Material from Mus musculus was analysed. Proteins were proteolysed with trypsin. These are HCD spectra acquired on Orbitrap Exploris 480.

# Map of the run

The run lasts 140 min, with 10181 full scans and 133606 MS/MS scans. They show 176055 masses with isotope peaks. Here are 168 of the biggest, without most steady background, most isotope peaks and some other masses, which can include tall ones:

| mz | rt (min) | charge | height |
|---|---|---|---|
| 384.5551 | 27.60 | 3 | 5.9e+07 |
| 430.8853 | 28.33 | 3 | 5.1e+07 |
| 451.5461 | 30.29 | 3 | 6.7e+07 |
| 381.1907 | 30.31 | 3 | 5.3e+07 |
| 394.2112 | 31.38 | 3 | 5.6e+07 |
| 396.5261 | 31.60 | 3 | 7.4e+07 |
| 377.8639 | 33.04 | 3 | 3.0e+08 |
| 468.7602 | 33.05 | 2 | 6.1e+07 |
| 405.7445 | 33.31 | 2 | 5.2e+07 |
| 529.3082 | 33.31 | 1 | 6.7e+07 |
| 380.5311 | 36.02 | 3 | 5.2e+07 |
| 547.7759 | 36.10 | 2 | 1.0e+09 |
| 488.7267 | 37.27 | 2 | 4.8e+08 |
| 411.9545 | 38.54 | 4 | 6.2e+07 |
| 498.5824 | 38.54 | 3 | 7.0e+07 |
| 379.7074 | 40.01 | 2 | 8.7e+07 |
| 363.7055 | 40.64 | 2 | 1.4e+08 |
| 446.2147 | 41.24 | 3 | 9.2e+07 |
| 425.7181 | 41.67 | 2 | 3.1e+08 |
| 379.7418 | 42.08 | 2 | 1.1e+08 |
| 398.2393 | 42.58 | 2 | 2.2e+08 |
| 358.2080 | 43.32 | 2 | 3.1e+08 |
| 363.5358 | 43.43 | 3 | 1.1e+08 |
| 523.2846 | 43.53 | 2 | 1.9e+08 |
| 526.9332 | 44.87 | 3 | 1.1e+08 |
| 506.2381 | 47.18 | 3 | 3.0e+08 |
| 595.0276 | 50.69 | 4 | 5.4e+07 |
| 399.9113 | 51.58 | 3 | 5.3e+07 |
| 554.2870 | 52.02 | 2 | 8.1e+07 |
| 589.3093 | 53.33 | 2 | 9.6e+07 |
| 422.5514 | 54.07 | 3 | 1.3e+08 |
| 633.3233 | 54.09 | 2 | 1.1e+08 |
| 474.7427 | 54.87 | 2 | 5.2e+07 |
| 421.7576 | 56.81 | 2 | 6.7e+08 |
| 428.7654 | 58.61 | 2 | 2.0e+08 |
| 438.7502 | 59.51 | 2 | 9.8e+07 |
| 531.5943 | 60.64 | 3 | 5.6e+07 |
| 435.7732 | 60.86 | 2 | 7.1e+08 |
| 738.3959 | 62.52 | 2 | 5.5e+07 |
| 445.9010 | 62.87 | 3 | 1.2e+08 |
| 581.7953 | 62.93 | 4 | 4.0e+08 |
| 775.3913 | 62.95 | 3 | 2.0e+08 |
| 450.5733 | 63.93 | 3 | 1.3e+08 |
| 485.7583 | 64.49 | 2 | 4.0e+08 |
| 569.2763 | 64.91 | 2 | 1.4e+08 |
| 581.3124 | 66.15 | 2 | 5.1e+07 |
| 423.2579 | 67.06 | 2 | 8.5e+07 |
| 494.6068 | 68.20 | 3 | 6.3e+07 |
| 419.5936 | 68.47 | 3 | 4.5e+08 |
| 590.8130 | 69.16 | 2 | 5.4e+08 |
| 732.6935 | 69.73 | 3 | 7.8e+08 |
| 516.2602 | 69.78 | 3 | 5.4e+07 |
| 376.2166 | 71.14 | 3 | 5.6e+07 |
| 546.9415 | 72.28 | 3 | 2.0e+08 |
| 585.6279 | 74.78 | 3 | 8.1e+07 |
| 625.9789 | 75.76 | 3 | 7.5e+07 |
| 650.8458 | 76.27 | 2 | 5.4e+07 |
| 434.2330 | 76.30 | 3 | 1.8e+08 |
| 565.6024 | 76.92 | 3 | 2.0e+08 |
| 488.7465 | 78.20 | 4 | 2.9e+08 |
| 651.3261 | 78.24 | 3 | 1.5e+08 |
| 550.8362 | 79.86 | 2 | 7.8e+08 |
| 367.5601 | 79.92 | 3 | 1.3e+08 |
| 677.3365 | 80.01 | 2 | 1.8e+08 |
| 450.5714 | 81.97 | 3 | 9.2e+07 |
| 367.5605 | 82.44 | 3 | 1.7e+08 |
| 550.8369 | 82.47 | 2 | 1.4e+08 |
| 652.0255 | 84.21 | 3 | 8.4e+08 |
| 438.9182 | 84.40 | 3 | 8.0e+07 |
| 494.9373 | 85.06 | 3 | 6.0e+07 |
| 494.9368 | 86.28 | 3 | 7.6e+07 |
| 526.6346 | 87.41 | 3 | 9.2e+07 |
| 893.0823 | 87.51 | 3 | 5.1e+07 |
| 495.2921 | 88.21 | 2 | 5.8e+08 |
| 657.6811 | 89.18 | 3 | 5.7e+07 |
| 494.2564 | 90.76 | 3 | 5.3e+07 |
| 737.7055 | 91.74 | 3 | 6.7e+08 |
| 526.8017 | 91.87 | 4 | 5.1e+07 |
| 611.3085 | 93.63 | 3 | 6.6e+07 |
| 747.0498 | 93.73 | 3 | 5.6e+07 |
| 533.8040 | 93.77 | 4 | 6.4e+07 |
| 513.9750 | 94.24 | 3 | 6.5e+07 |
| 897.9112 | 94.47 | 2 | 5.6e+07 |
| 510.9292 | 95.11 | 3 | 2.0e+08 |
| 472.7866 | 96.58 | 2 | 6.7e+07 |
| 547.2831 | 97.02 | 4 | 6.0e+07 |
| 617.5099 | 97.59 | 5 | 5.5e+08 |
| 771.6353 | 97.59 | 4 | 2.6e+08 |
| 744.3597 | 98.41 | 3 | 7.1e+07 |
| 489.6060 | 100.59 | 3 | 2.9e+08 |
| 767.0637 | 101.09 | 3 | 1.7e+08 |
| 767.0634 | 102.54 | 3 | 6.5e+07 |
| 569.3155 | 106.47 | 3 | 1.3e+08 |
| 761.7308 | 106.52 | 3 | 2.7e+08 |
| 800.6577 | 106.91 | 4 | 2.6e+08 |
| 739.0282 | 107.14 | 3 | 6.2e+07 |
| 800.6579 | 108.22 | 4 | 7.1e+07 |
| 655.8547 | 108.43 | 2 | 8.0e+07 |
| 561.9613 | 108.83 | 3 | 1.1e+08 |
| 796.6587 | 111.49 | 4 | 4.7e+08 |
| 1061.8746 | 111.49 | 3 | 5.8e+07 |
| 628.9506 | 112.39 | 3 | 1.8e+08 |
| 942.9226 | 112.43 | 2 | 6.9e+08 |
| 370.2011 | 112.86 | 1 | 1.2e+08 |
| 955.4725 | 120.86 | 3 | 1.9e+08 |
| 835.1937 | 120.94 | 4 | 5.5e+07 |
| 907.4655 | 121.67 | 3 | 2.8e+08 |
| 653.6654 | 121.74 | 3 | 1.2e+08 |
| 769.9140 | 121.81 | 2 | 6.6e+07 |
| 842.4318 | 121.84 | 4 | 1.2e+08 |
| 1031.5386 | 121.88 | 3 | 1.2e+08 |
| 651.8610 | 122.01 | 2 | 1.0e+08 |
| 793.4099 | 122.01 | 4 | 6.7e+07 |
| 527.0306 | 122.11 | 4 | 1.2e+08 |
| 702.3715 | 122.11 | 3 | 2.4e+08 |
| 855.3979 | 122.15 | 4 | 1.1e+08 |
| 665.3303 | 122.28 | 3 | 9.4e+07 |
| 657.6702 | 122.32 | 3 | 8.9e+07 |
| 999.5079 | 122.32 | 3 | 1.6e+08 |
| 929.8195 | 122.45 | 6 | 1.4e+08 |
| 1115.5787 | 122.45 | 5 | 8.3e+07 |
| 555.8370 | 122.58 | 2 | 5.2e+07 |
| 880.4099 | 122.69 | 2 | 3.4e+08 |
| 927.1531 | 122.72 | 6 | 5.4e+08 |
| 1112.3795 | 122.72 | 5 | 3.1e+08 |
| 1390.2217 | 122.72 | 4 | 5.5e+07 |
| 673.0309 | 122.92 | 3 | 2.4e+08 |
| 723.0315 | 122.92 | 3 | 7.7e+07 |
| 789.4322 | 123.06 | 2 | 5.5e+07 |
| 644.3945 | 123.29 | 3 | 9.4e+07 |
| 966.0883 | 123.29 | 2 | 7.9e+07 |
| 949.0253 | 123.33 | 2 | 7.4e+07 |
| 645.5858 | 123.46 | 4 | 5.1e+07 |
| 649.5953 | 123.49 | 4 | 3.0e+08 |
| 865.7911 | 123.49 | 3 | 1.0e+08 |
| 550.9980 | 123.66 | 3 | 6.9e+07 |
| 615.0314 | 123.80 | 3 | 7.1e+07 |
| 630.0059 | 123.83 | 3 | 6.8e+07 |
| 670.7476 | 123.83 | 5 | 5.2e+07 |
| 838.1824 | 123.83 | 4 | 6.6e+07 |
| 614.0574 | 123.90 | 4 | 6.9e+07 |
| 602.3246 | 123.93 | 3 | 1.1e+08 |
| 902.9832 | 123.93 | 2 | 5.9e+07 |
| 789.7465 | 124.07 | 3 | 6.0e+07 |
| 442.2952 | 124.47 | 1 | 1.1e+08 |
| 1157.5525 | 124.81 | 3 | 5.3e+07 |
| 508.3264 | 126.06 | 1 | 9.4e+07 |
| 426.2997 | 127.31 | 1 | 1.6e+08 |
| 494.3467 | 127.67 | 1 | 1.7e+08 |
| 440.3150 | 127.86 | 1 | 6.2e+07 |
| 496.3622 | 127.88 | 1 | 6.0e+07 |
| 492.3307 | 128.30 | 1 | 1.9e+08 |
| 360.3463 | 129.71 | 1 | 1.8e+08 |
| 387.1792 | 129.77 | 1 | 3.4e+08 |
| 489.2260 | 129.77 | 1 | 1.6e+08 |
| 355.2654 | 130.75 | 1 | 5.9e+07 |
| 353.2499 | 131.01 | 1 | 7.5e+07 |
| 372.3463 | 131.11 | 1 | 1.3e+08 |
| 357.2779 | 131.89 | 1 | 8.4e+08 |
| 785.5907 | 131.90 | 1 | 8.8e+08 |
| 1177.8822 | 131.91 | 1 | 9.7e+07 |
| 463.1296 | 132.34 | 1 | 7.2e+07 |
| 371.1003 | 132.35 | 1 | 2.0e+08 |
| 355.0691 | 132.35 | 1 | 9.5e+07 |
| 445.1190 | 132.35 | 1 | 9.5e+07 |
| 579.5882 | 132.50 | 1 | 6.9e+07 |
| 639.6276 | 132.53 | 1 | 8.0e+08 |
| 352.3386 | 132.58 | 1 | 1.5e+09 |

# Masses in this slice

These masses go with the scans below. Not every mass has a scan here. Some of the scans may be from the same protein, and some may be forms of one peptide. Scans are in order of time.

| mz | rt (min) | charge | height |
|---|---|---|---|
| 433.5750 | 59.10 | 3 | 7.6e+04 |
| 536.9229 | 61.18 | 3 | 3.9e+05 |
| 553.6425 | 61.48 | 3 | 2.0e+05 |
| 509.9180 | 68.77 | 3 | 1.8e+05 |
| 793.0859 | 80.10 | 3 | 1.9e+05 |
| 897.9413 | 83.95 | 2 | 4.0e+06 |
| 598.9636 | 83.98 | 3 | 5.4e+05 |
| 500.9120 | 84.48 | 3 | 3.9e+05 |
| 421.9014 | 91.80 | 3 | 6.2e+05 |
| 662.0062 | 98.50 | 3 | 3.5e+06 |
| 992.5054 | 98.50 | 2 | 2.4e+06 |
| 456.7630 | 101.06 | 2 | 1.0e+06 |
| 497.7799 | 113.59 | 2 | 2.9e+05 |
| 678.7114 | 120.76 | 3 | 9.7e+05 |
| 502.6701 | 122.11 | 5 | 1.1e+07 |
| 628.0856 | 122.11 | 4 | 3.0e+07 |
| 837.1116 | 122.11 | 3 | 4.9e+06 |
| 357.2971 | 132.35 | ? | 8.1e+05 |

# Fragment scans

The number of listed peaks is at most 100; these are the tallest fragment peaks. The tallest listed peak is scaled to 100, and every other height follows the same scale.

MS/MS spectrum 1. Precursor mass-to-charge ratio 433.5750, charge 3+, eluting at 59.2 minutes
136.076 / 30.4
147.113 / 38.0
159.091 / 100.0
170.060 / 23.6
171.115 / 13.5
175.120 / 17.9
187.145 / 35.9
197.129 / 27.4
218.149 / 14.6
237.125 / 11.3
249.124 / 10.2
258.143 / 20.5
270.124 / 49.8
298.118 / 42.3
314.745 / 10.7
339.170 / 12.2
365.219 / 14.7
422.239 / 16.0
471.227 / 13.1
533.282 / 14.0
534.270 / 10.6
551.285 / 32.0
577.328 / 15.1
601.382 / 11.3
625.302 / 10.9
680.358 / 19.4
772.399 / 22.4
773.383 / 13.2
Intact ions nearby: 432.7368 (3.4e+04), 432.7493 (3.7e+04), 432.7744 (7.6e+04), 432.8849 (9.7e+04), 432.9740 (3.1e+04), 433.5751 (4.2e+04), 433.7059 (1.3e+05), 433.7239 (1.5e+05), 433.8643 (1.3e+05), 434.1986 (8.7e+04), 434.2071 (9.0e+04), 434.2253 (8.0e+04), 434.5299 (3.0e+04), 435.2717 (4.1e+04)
Possible sequences: not identified

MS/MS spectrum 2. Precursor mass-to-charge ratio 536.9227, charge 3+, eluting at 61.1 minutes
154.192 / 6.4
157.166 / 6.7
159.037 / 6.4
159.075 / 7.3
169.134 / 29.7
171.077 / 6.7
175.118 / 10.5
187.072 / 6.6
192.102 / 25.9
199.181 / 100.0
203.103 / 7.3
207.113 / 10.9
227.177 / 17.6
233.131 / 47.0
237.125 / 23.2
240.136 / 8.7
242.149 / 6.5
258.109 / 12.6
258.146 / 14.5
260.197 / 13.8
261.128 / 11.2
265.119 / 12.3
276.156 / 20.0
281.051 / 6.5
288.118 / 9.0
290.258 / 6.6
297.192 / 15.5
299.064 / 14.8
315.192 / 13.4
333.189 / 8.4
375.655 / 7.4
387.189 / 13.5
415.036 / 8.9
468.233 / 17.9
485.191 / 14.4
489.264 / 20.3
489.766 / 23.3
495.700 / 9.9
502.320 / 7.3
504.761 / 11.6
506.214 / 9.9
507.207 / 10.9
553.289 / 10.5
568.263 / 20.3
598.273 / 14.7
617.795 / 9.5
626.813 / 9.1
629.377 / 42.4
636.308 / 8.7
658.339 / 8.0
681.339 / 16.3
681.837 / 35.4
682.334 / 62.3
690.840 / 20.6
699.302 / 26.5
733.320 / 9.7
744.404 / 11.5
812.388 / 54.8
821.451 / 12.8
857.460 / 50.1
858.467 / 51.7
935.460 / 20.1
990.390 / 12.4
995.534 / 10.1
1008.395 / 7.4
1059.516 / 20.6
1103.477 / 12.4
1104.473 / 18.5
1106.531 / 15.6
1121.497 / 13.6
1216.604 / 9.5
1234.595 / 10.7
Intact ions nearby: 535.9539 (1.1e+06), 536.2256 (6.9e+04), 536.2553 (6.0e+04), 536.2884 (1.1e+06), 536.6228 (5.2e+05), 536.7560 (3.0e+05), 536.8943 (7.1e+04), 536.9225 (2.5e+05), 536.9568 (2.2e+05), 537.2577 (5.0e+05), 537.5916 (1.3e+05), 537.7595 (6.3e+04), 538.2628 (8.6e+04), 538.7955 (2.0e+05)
Possible sequences: {"YTEGVDEADPAKWK": "probable, 90%"}
Source protein: Interferon regulatory factor 5 (Irf5, P56477)
Peak identities:
629.377: y5
237.125: a2
1059.516: y9
315.192: y5²⁺
265.119: b2
744.404: y6
333.189: y2

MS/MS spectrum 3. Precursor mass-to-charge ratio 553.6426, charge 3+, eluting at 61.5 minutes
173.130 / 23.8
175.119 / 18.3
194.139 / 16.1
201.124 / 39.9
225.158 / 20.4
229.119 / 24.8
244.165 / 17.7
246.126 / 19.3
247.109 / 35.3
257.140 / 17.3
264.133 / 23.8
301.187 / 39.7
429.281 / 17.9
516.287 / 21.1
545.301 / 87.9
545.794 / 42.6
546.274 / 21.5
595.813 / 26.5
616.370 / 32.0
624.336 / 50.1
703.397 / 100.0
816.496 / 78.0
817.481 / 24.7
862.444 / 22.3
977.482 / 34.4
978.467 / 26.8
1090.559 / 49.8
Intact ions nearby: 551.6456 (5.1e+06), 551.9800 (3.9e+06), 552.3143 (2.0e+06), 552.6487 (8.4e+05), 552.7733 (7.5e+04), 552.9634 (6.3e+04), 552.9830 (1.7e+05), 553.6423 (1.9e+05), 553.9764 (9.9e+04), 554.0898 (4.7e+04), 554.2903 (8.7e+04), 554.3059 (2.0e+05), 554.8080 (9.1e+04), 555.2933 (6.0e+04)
Possible sequences: unassigned

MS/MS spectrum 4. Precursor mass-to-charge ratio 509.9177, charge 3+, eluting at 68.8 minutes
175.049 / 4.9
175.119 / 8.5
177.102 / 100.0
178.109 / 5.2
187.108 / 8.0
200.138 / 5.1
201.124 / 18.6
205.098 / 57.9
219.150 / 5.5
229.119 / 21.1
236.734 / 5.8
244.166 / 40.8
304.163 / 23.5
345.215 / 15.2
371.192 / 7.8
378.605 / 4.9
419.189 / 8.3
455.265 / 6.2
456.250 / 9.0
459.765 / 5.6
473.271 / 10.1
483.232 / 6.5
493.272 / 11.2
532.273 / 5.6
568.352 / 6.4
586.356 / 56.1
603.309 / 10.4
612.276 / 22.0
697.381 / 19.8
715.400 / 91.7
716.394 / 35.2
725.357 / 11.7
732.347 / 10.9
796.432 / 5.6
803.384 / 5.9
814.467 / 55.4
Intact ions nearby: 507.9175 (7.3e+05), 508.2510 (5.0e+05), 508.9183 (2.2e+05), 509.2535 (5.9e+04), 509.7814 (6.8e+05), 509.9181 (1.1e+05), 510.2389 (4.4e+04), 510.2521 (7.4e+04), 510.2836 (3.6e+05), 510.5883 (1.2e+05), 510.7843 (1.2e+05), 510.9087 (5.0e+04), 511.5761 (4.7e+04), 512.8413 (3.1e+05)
Possible sequences: {"RNPDELAEALDER": "secure, 99%"}
Source protein: PDZ domain-containing protein GIPC1 (Gipc1, Q9Z0G0)
Peak identities:
304.163: y2
612.276: b5
725.357: b6
732.347: y6
603.309: y5
175.119: y1
419.189: y3
483.232: b4
803.384: y7
532.273: y4

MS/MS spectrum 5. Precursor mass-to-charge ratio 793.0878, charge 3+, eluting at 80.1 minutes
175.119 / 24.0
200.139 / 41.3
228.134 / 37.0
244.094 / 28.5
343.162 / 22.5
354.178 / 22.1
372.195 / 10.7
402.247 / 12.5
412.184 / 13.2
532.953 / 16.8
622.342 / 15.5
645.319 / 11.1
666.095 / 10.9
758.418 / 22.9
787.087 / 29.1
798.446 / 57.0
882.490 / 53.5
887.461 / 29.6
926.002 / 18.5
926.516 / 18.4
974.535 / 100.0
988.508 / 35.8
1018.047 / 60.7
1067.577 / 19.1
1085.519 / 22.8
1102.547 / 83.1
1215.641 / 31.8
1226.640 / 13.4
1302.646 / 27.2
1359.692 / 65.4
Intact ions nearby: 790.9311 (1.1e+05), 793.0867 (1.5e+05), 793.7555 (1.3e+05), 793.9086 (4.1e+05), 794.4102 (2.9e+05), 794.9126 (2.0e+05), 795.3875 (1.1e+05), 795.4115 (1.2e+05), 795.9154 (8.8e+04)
Possible sequences: {"QDVSPSPAPALAPASTSVEQLRR": "probable, 90%"}
Source protein: DENN domain-containing protein 1A (Dennd1a, Q8K382)
Peak identities:
974.535: y19²⁺
1018.047: y20²⁺
798.446: y15²⁺
882.490: y17²⁺
787.087: precursor-H2O³⁺
244.094: b2
1302.646: b14
175.119: y1
343.162: b3
1067.577: y21²⁺
926.002: y18²⁺
622.342: y11²⁺
1226.640: y11-NH3
412.184: b4-H2O
Likely co-fragmented peptide: NLGSINTELQDVQR (2+, m/z 793.91): b2 228.134, y3 402.247, y6 758.418, y7 887.461, y8 988.508, y9 1102.547, y12 1359.692

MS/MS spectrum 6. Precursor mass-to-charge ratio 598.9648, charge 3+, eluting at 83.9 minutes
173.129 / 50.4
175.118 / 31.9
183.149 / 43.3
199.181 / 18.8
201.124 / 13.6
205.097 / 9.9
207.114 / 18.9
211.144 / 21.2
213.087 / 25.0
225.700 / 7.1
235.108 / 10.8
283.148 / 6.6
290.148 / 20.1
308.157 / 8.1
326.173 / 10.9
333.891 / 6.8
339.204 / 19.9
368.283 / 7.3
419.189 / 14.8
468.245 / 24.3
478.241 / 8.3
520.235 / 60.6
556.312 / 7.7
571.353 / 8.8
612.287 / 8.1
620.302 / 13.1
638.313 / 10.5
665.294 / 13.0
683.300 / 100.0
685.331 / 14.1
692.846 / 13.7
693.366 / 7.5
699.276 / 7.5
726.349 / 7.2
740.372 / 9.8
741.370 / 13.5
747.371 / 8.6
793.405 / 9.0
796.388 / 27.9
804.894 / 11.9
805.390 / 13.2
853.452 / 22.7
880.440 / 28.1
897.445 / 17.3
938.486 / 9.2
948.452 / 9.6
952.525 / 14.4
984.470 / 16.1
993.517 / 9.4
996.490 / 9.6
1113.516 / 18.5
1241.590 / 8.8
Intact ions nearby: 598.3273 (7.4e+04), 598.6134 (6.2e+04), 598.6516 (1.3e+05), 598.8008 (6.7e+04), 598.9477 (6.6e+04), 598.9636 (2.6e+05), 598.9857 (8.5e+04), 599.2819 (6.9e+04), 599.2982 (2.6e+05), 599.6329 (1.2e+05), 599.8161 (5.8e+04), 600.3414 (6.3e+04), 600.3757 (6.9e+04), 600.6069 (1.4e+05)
Possible sequences: {"ETIPLQESTLYTEDR": "secure, 99%"}
Source protein: Palmitoyl-protein thioesterase 1 (Ppt1, O88531)
Peak identities:
683.300: y5
520.235: y4
183.149: int(IP-CO)
175.118: y1
880.440: b8-H2O
796.388: y6
213.087: b2-H2O
468.245: int(PLQE)
211.144: int(IP)
290.148: y2
339.204: int(PLQ)
1113.516: y9
897.445: y7
984.470: y8
419.189: y3
665.294: y5-H2O
326.173: b3-H2O
793.405: b7-H2O
612.287: y10-H2O²⁺
726.349: y12²⁺

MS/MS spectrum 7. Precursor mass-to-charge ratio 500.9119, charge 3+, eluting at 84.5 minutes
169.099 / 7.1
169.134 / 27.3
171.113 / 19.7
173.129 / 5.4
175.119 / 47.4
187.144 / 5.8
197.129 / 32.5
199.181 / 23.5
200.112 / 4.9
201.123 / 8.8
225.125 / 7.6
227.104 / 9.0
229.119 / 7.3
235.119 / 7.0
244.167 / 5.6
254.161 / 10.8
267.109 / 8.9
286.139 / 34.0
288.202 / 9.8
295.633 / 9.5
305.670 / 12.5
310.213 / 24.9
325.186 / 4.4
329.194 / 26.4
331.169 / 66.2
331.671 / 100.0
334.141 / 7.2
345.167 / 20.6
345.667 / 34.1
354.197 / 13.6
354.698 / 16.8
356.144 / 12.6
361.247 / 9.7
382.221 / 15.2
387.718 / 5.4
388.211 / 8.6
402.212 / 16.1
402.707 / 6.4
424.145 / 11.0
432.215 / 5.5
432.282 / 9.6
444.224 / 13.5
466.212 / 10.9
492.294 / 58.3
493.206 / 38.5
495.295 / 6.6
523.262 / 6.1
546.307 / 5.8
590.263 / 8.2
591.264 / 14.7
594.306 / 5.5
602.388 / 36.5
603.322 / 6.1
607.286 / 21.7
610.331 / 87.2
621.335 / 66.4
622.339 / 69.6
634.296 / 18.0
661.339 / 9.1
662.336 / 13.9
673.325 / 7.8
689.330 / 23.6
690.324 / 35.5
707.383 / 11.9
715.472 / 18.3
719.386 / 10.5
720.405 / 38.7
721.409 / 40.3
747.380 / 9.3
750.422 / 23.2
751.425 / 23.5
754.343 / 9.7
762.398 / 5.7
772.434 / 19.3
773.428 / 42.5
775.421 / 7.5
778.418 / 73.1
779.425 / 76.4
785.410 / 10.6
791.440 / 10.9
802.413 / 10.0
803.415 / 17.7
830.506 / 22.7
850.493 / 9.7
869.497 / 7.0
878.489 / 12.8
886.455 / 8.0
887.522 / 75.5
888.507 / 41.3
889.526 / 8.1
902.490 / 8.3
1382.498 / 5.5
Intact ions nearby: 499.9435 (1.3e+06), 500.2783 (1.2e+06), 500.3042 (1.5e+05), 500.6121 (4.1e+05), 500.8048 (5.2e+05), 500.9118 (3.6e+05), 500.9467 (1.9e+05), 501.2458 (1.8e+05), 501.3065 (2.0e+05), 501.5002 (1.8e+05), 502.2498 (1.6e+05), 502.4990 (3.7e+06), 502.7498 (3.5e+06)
Possible sequences: {"SRDFQLFYDGPR": "probable, 90%"}
Source protein: Interferon regulatory factor 5 (Irf5, P56477)
Peak identities:
175.119: y1
329.194: y3
607.286: y5
634.296: b5
444.224: y4
254.161: y2-H2O
719.386: a6
295.633: y5-NH3²⁺
747.380: b6
590.263: y5-NH3

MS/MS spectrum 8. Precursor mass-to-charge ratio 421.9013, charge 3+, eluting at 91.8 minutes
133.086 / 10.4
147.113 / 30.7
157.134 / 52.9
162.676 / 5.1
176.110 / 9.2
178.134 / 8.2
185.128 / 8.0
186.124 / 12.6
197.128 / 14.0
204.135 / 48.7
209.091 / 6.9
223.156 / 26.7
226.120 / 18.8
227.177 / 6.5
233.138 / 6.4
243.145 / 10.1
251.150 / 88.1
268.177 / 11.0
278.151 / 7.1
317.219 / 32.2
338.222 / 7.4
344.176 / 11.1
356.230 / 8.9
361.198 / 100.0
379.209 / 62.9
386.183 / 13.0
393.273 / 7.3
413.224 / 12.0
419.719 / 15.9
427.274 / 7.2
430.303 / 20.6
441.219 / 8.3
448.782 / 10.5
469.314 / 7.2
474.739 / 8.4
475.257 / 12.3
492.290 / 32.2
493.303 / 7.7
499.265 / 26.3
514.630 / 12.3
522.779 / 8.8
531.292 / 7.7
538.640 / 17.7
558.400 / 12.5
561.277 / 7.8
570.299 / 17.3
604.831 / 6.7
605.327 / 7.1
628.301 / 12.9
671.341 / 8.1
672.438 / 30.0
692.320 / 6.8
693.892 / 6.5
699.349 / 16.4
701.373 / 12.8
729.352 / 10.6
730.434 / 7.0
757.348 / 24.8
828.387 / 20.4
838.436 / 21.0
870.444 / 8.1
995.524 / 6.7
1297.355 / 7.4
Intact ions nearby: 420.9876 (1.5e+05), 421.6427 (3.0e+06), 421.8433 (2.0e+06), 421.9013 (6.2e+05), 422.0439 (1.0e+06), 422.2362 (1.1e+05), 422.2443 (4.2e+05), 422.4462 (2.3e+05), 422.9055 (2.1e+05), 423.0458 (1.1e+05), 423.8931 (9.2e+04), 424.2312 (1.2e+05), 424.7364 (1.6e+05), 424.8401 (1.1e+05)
Possible sequences: {"ALLQHFIYMK": "probable, 90%"}
Source protein: Sp110 nuclear body protein (Sp110, Q8BVK9)
Peak identities:
157.134: a2
147.113: y1
838.436: y6
419.719: y6²⁺
701.373: y5
441.219: y3
185.128: b2
278.151: y2
Likely co-fragmented peptide: HLQLAIRNDEELNKLLGK (5+, m/z 421.64): y2 204.135, b2 251.150, y3 317.219, b3 379.209, y4 430.303, y5 558.400, y6 672.438

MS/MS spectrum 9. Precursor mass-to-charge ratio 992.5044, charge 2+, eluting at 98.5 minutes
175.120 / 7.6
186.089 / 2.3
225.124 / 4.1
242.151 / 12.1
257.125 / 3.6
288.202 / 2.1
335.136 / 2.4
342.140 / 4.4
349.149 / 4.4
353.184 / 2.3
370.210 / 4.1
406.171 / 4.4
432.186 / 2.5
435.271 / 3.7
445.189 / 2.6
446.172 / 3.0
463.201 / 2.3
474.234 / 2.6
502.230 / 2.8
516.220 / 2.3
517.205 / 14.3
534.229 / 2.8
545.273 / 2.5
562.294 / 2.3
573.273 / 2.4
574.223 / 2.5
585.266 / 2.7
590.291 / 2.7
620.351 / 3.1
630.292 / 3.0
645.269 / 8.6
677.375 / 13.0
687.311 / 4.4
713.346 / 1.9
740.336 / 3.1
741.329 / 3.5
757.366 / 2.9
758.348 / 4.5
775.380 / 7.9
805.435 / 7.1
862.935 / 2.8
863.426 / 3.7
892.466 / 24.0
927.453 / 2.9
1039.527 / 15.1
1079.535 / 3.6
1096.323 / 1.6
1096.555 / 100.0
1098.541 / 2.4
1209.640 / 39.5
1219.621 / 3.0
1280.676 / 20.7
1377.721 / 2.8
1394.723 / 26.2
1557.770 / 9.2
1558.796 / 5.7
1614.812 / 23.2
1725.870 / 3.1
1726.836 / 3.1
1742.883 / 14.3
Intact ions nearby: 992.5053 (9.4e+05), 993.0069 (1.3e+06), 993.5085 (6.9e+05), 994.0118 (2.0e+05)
Possible sequences: {"LQQGYNAIGFSQGGQFLR": "secure, 99%"}
Source protein: Palmitoyl-protein thioesterase 1 (Ppt1, O88531)
Peak identities:
1096.555: y10
1209.640: y11
1394.723: y13
892.466: y8
1614.812: y15
1280.676: y12
1039.527: y9
1742.883: y16
677.375: y6
242.151: b2
1557.770: y14
775.380: b7
175.120: y1
805.435: y7
758.348: b7-NH3
349.149: int(QGY)
687.311: b6-NH3
406.171: int(GYNA)
225.124: b2-NH3
370.210: b3
435.271: y3
863.426: y16-NH3²⁺
1079.535: y10-NH3
257.125: int(QQ)
620.351: y5
757.366: b7-H2O
862.935: y16-H2O²⁺
590.291: b5
335.136: int(GYN)
573.273: b5-NH3
186.089: int(QG)
353.184: b3-NH3
288.202: y2

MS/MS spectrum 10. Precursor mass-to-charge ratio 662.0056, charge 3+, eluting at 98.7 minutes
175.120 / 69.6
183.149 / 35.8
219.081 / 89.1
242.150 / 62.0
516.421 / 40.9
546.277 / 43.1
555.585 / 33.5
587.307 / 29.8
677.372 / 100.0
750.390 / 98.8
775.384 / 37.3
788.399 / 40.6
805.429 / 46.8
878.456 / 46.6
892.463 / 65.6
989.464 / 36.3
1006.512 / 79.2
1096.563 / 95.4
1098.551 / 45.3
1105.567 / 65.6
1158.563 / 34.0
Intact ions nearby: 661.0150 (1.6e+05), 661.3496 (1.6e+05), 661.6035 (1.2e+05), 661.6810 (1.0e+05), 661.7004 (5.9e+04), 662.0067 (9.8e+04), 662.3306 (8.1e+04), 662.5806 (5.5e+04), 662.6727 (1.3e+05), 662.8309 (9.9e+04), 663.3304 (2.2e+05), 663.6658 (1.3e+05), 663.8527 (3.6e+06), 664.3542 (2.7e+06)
Same neutral mass as scan 9, in a different charge state and at about the same time. Recurring here: scan 9's b2, b7, y1, y6, y7, y8 and y10.
Possible sequences: {"LQQGYNAIGFSQGGQFLR": "probable, 90%"}
Source protein: Palmitoyl-protein thioesterase 1 (Ppt1, O88531)
Peak identities:
677.372: y6
1096.563: y10
175.120: y1
892.463: y8
242.150: b2
805.429: y7
788.399: y7-NH3
775.384: b7

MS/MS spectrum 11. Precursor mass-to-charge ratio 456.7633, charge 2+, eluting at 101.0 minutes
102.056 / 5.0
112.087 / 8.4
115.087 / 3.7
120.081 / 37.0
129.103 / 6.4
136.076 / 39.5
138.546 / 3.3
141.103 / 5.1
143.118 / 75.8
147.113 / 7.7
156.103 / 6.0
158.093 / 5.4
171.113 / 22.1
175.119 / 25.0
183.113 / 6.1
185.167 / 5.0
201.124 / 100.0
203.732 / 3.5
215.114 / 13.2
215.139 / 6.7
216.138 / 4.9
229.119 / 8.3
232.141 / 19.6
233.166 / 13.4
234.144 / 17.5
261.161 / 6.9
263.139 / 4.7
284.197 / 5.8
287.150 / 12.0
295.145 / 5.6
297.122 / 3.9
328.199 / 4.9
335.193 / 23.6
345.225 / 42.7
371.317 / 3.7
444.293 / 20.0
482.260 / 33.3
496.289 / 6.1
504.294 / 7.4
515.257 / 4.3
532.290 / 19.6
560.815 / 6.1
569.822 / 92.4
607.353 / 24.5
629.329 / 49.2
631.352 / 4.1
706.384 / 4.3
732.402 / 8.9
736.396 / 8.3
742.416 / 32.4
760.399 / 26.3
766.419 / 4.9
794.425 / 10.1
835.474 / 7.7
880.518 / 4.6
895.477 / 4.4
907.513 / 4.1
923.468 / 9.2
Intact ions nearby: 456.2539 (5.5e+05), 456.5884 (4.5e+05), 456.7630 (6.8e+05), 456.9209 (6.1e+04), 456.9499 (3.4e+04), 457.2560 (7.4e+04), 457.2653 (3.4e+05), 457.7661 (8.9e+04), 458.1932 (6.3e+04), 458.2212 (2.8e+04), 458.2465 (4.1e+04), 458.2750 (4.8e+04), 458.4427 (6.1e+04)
Possible sequences: {"GLLFFTSK": "secure, 99%"}
Source protein: Sp110 nuclear body protein (Sp110, Q8BVK9)
Peak identities:
143.118: a2
629.329: y5
120.081: imm F
482.260: y4
742.416: y6
335.193: y3
171.113: b2
234.144: y2
147.113: y1
129.103: y1-H2O
284.197: b3
766.419: b7
216.138: y2-H2O

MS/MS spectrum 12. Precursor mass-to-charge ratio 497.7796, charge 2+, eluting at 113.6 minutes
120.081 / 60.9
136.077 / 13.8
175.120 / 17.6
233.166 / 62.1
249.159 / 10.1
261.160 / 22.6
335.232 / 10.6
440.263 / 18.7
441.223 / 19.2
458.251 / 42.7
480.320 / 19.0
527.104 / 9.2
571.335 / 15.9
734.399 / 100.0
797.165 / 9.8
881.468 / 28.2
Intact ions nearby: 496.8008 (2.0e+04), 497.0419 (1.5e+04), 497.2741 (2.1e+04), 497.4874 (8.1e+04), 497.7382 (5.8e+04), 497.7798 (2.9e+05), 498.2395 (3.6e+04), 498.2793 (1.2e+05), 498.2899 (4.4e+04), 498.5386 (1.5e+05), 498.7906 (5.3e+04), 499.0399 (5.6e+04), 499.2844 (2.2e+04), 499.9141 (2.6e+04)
Possible sequences: {"LFYIPWR": "secure, 99%"}
Source protein: Interferon regulatory factor 5 (Irf5, P56477)
Peak identities:
734.399: y5
233.166: a2
120.081: imm F
458.251: y3
881.468: y6
261.160: b2
441.223: y3-NH3
175.120: y1
571.335: y4
136.077: imm Y

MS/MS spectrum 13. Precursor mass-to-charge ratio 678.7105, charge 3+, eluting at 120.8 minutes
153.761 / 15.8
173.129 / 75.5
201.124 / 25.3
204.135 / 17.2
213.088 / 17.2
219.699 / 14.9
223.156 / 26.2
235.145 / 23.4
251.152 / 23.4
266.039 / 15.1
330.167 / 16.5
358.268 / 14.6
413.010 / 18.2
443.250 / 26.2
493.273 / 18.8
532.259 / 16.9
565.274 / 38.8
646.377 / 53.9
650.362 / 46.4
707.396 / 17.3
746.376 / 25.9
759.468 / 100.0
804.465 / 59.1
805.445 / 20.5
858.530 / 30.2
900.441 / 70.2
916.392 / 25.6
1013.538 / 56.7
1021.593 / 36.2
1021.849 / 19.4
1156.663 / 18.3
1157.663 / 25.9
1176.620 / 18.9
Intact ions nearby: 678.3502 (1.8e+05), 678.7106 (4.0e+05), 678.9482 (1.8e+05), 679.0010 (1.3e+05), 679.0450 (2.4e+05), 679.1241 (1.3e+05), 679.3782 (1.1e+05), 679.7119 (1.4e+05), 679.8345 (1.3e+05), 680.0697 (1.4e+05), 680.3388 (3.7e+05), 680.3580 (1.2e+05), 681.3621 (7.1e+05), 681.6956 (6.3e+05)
Possible sequences: {"M(ox)VEKEIPGIYVLSLEIGK": "probable, 90%"}
Source protein: Palmitoyl-protein thioesterase 1 (Ppt1, O88531)
Peak identities:
759.468: y7
900.441: b8
1013.538: b9
646.377: y6
1021.593: y9
858.530: y8
443.250: int(LSLE)
746.376: b6
204.135: y2
330.167: int(SLE)

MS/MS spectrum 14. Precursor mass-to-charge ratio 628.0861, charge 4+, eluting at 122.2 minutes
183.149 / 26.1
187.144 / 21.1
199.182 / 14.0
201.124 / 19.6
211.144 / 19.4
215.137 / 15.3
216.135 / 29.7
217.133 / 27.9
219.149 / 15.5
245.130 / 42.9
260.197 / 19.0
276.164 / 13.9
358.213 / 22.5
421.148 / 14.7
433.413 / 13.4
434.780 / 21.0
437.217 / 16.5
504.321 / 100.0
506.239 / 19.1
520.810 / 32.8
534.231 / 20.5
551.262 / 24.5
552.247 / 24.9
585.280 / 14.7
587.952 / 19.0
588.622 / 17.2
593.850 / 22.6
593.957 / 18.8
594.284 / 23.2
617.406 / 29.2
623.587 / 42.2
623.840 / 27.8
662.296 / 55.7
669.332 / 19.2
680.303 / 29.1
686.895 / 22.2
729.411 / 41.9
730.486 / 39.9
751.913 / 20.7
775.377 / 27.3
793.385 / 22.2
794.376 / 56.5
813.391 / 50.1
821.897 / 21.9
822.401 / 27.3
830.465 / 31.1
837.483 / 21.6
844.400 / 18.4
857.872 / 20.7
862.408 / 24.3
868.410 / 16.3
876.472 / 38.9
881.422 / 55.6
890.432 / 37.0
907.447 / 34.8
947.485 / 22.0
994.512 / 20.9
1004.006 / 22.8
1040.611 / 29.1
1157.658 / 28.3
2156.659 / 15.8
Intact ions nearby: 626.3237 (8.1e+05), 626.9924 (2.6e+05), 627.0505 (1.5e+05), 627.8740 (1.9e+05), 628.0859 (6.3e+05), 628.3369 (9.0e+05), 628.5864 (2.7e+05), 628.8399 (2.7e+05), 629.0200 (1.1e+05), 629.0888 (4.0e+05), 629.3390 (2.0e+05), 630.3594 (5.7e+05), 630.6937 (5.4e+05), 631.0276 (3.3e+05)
Possible sequences: {"EGDHLQISKEWFTAHIIPFLK": "secure, 99%"}
Source protein: Palmitoyl-protein thioesterase 1 (Ppt1, O88531)
Peak identities:
504.321: y4
662.296: b6-H2O
881.422: b15-H2O²⁺
813.391: b14-NH3²⁺
245.130: int(PF)
623.587: precursor-H2O⁴⁺
730.486: y6
890.432: b15²⁺
216.135: int(SK)
617.406: y5
680.303: b6
217.133: int(PF-CO)
623.840: precursor-NH3⁴⁺
775.377: b7-H2O
822.401: b14²⁺ 13C
183.149: int(IP-CO)
552.247: b5
862.408: b8-H2O
593.850: y10²⁺
358.213: int(IPF)
793.385: b7
686.895: y11²⁺
821.897: b14²⁺
994.512: b17-H2O²⁺
534.231: b5-H2O
201.124: int(IS)
211.144: int(IP)
506.239: int(WFTA)
260.197: y2
593.957: b15³⁺
421.148: b4-H2O

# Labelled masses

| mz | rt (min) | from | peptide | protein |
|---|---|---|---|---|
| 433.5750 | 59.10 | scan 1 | unlabelled | - |
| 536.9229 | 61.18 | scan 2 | YTEGVDEADPAKWK | Irf5 |
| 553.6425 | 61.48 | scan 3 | unlabelled | - |
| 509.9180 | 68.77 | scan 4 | RNPDELAEALDER | Gipc1 |
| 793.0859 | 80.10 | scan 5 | QDVSPSPAPALAPASTSVEQLRR | Dennd1a |
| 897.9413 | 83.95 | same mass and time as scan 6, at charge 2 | ETIPLQESTLYTEDR | Ppt1 |
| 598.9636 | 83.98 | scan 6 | ETIPLQESTLYTEDR | Ppt1 |
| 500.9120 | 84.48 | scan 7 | SRDFQLFYDGPR | Irf5 |
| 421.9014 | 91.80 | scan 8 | ALLQHFIYMK | Sp110 |
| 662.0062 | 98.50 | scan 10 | LQQGYNAIGFSQGGQFLR | Ppt1 |
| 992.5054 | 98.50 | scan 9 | LQQGYNAIGFSQGGQFLR | Ppt1 |
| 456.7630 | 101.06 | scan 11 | GLLFFTSK | Sp110 |
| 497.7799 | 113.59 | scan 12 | LFYIPWR | Irf5 |
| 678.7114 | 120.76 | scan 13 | M(ox)VEKEIPGIYVLSLEIGK | Ppt1 |
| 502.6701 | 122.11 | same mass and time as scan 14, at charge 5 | EGDHLQISKEWFTAHIIPFLK | Ppt1 |
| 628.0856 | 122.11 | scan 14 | EGDHLQISKEWFTAHIIPFLK | Ppt1 |
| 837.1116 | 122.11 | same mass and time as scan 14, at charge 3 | EGDHLQISKEWFTAHIIPFLK | Ppt1 |
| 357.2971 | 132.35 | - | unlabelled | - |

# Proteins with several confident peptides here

- Scans 2, 7 and 12: 3 peptides of Interferon regulatory factor 5 (Irf5, P56477). These scans cover residues 42-48, 74-87 and 97-108 of its 497 residues.
- Scans 6, 9, 10, 13 and 14: 4 peptides of Palmitoyl-protein thioesterase 1 (Ppt1, O88531). These scans cover residues 57-74, 105-122, 254-268 and 286-306 of its 306 residues.
- Scans 8 and 11: 2 peptides of Sp110 nuclear body protein (Sp110, Q8BVK9). These scans cover residues 11-20 and 430-437 of its 445 residues.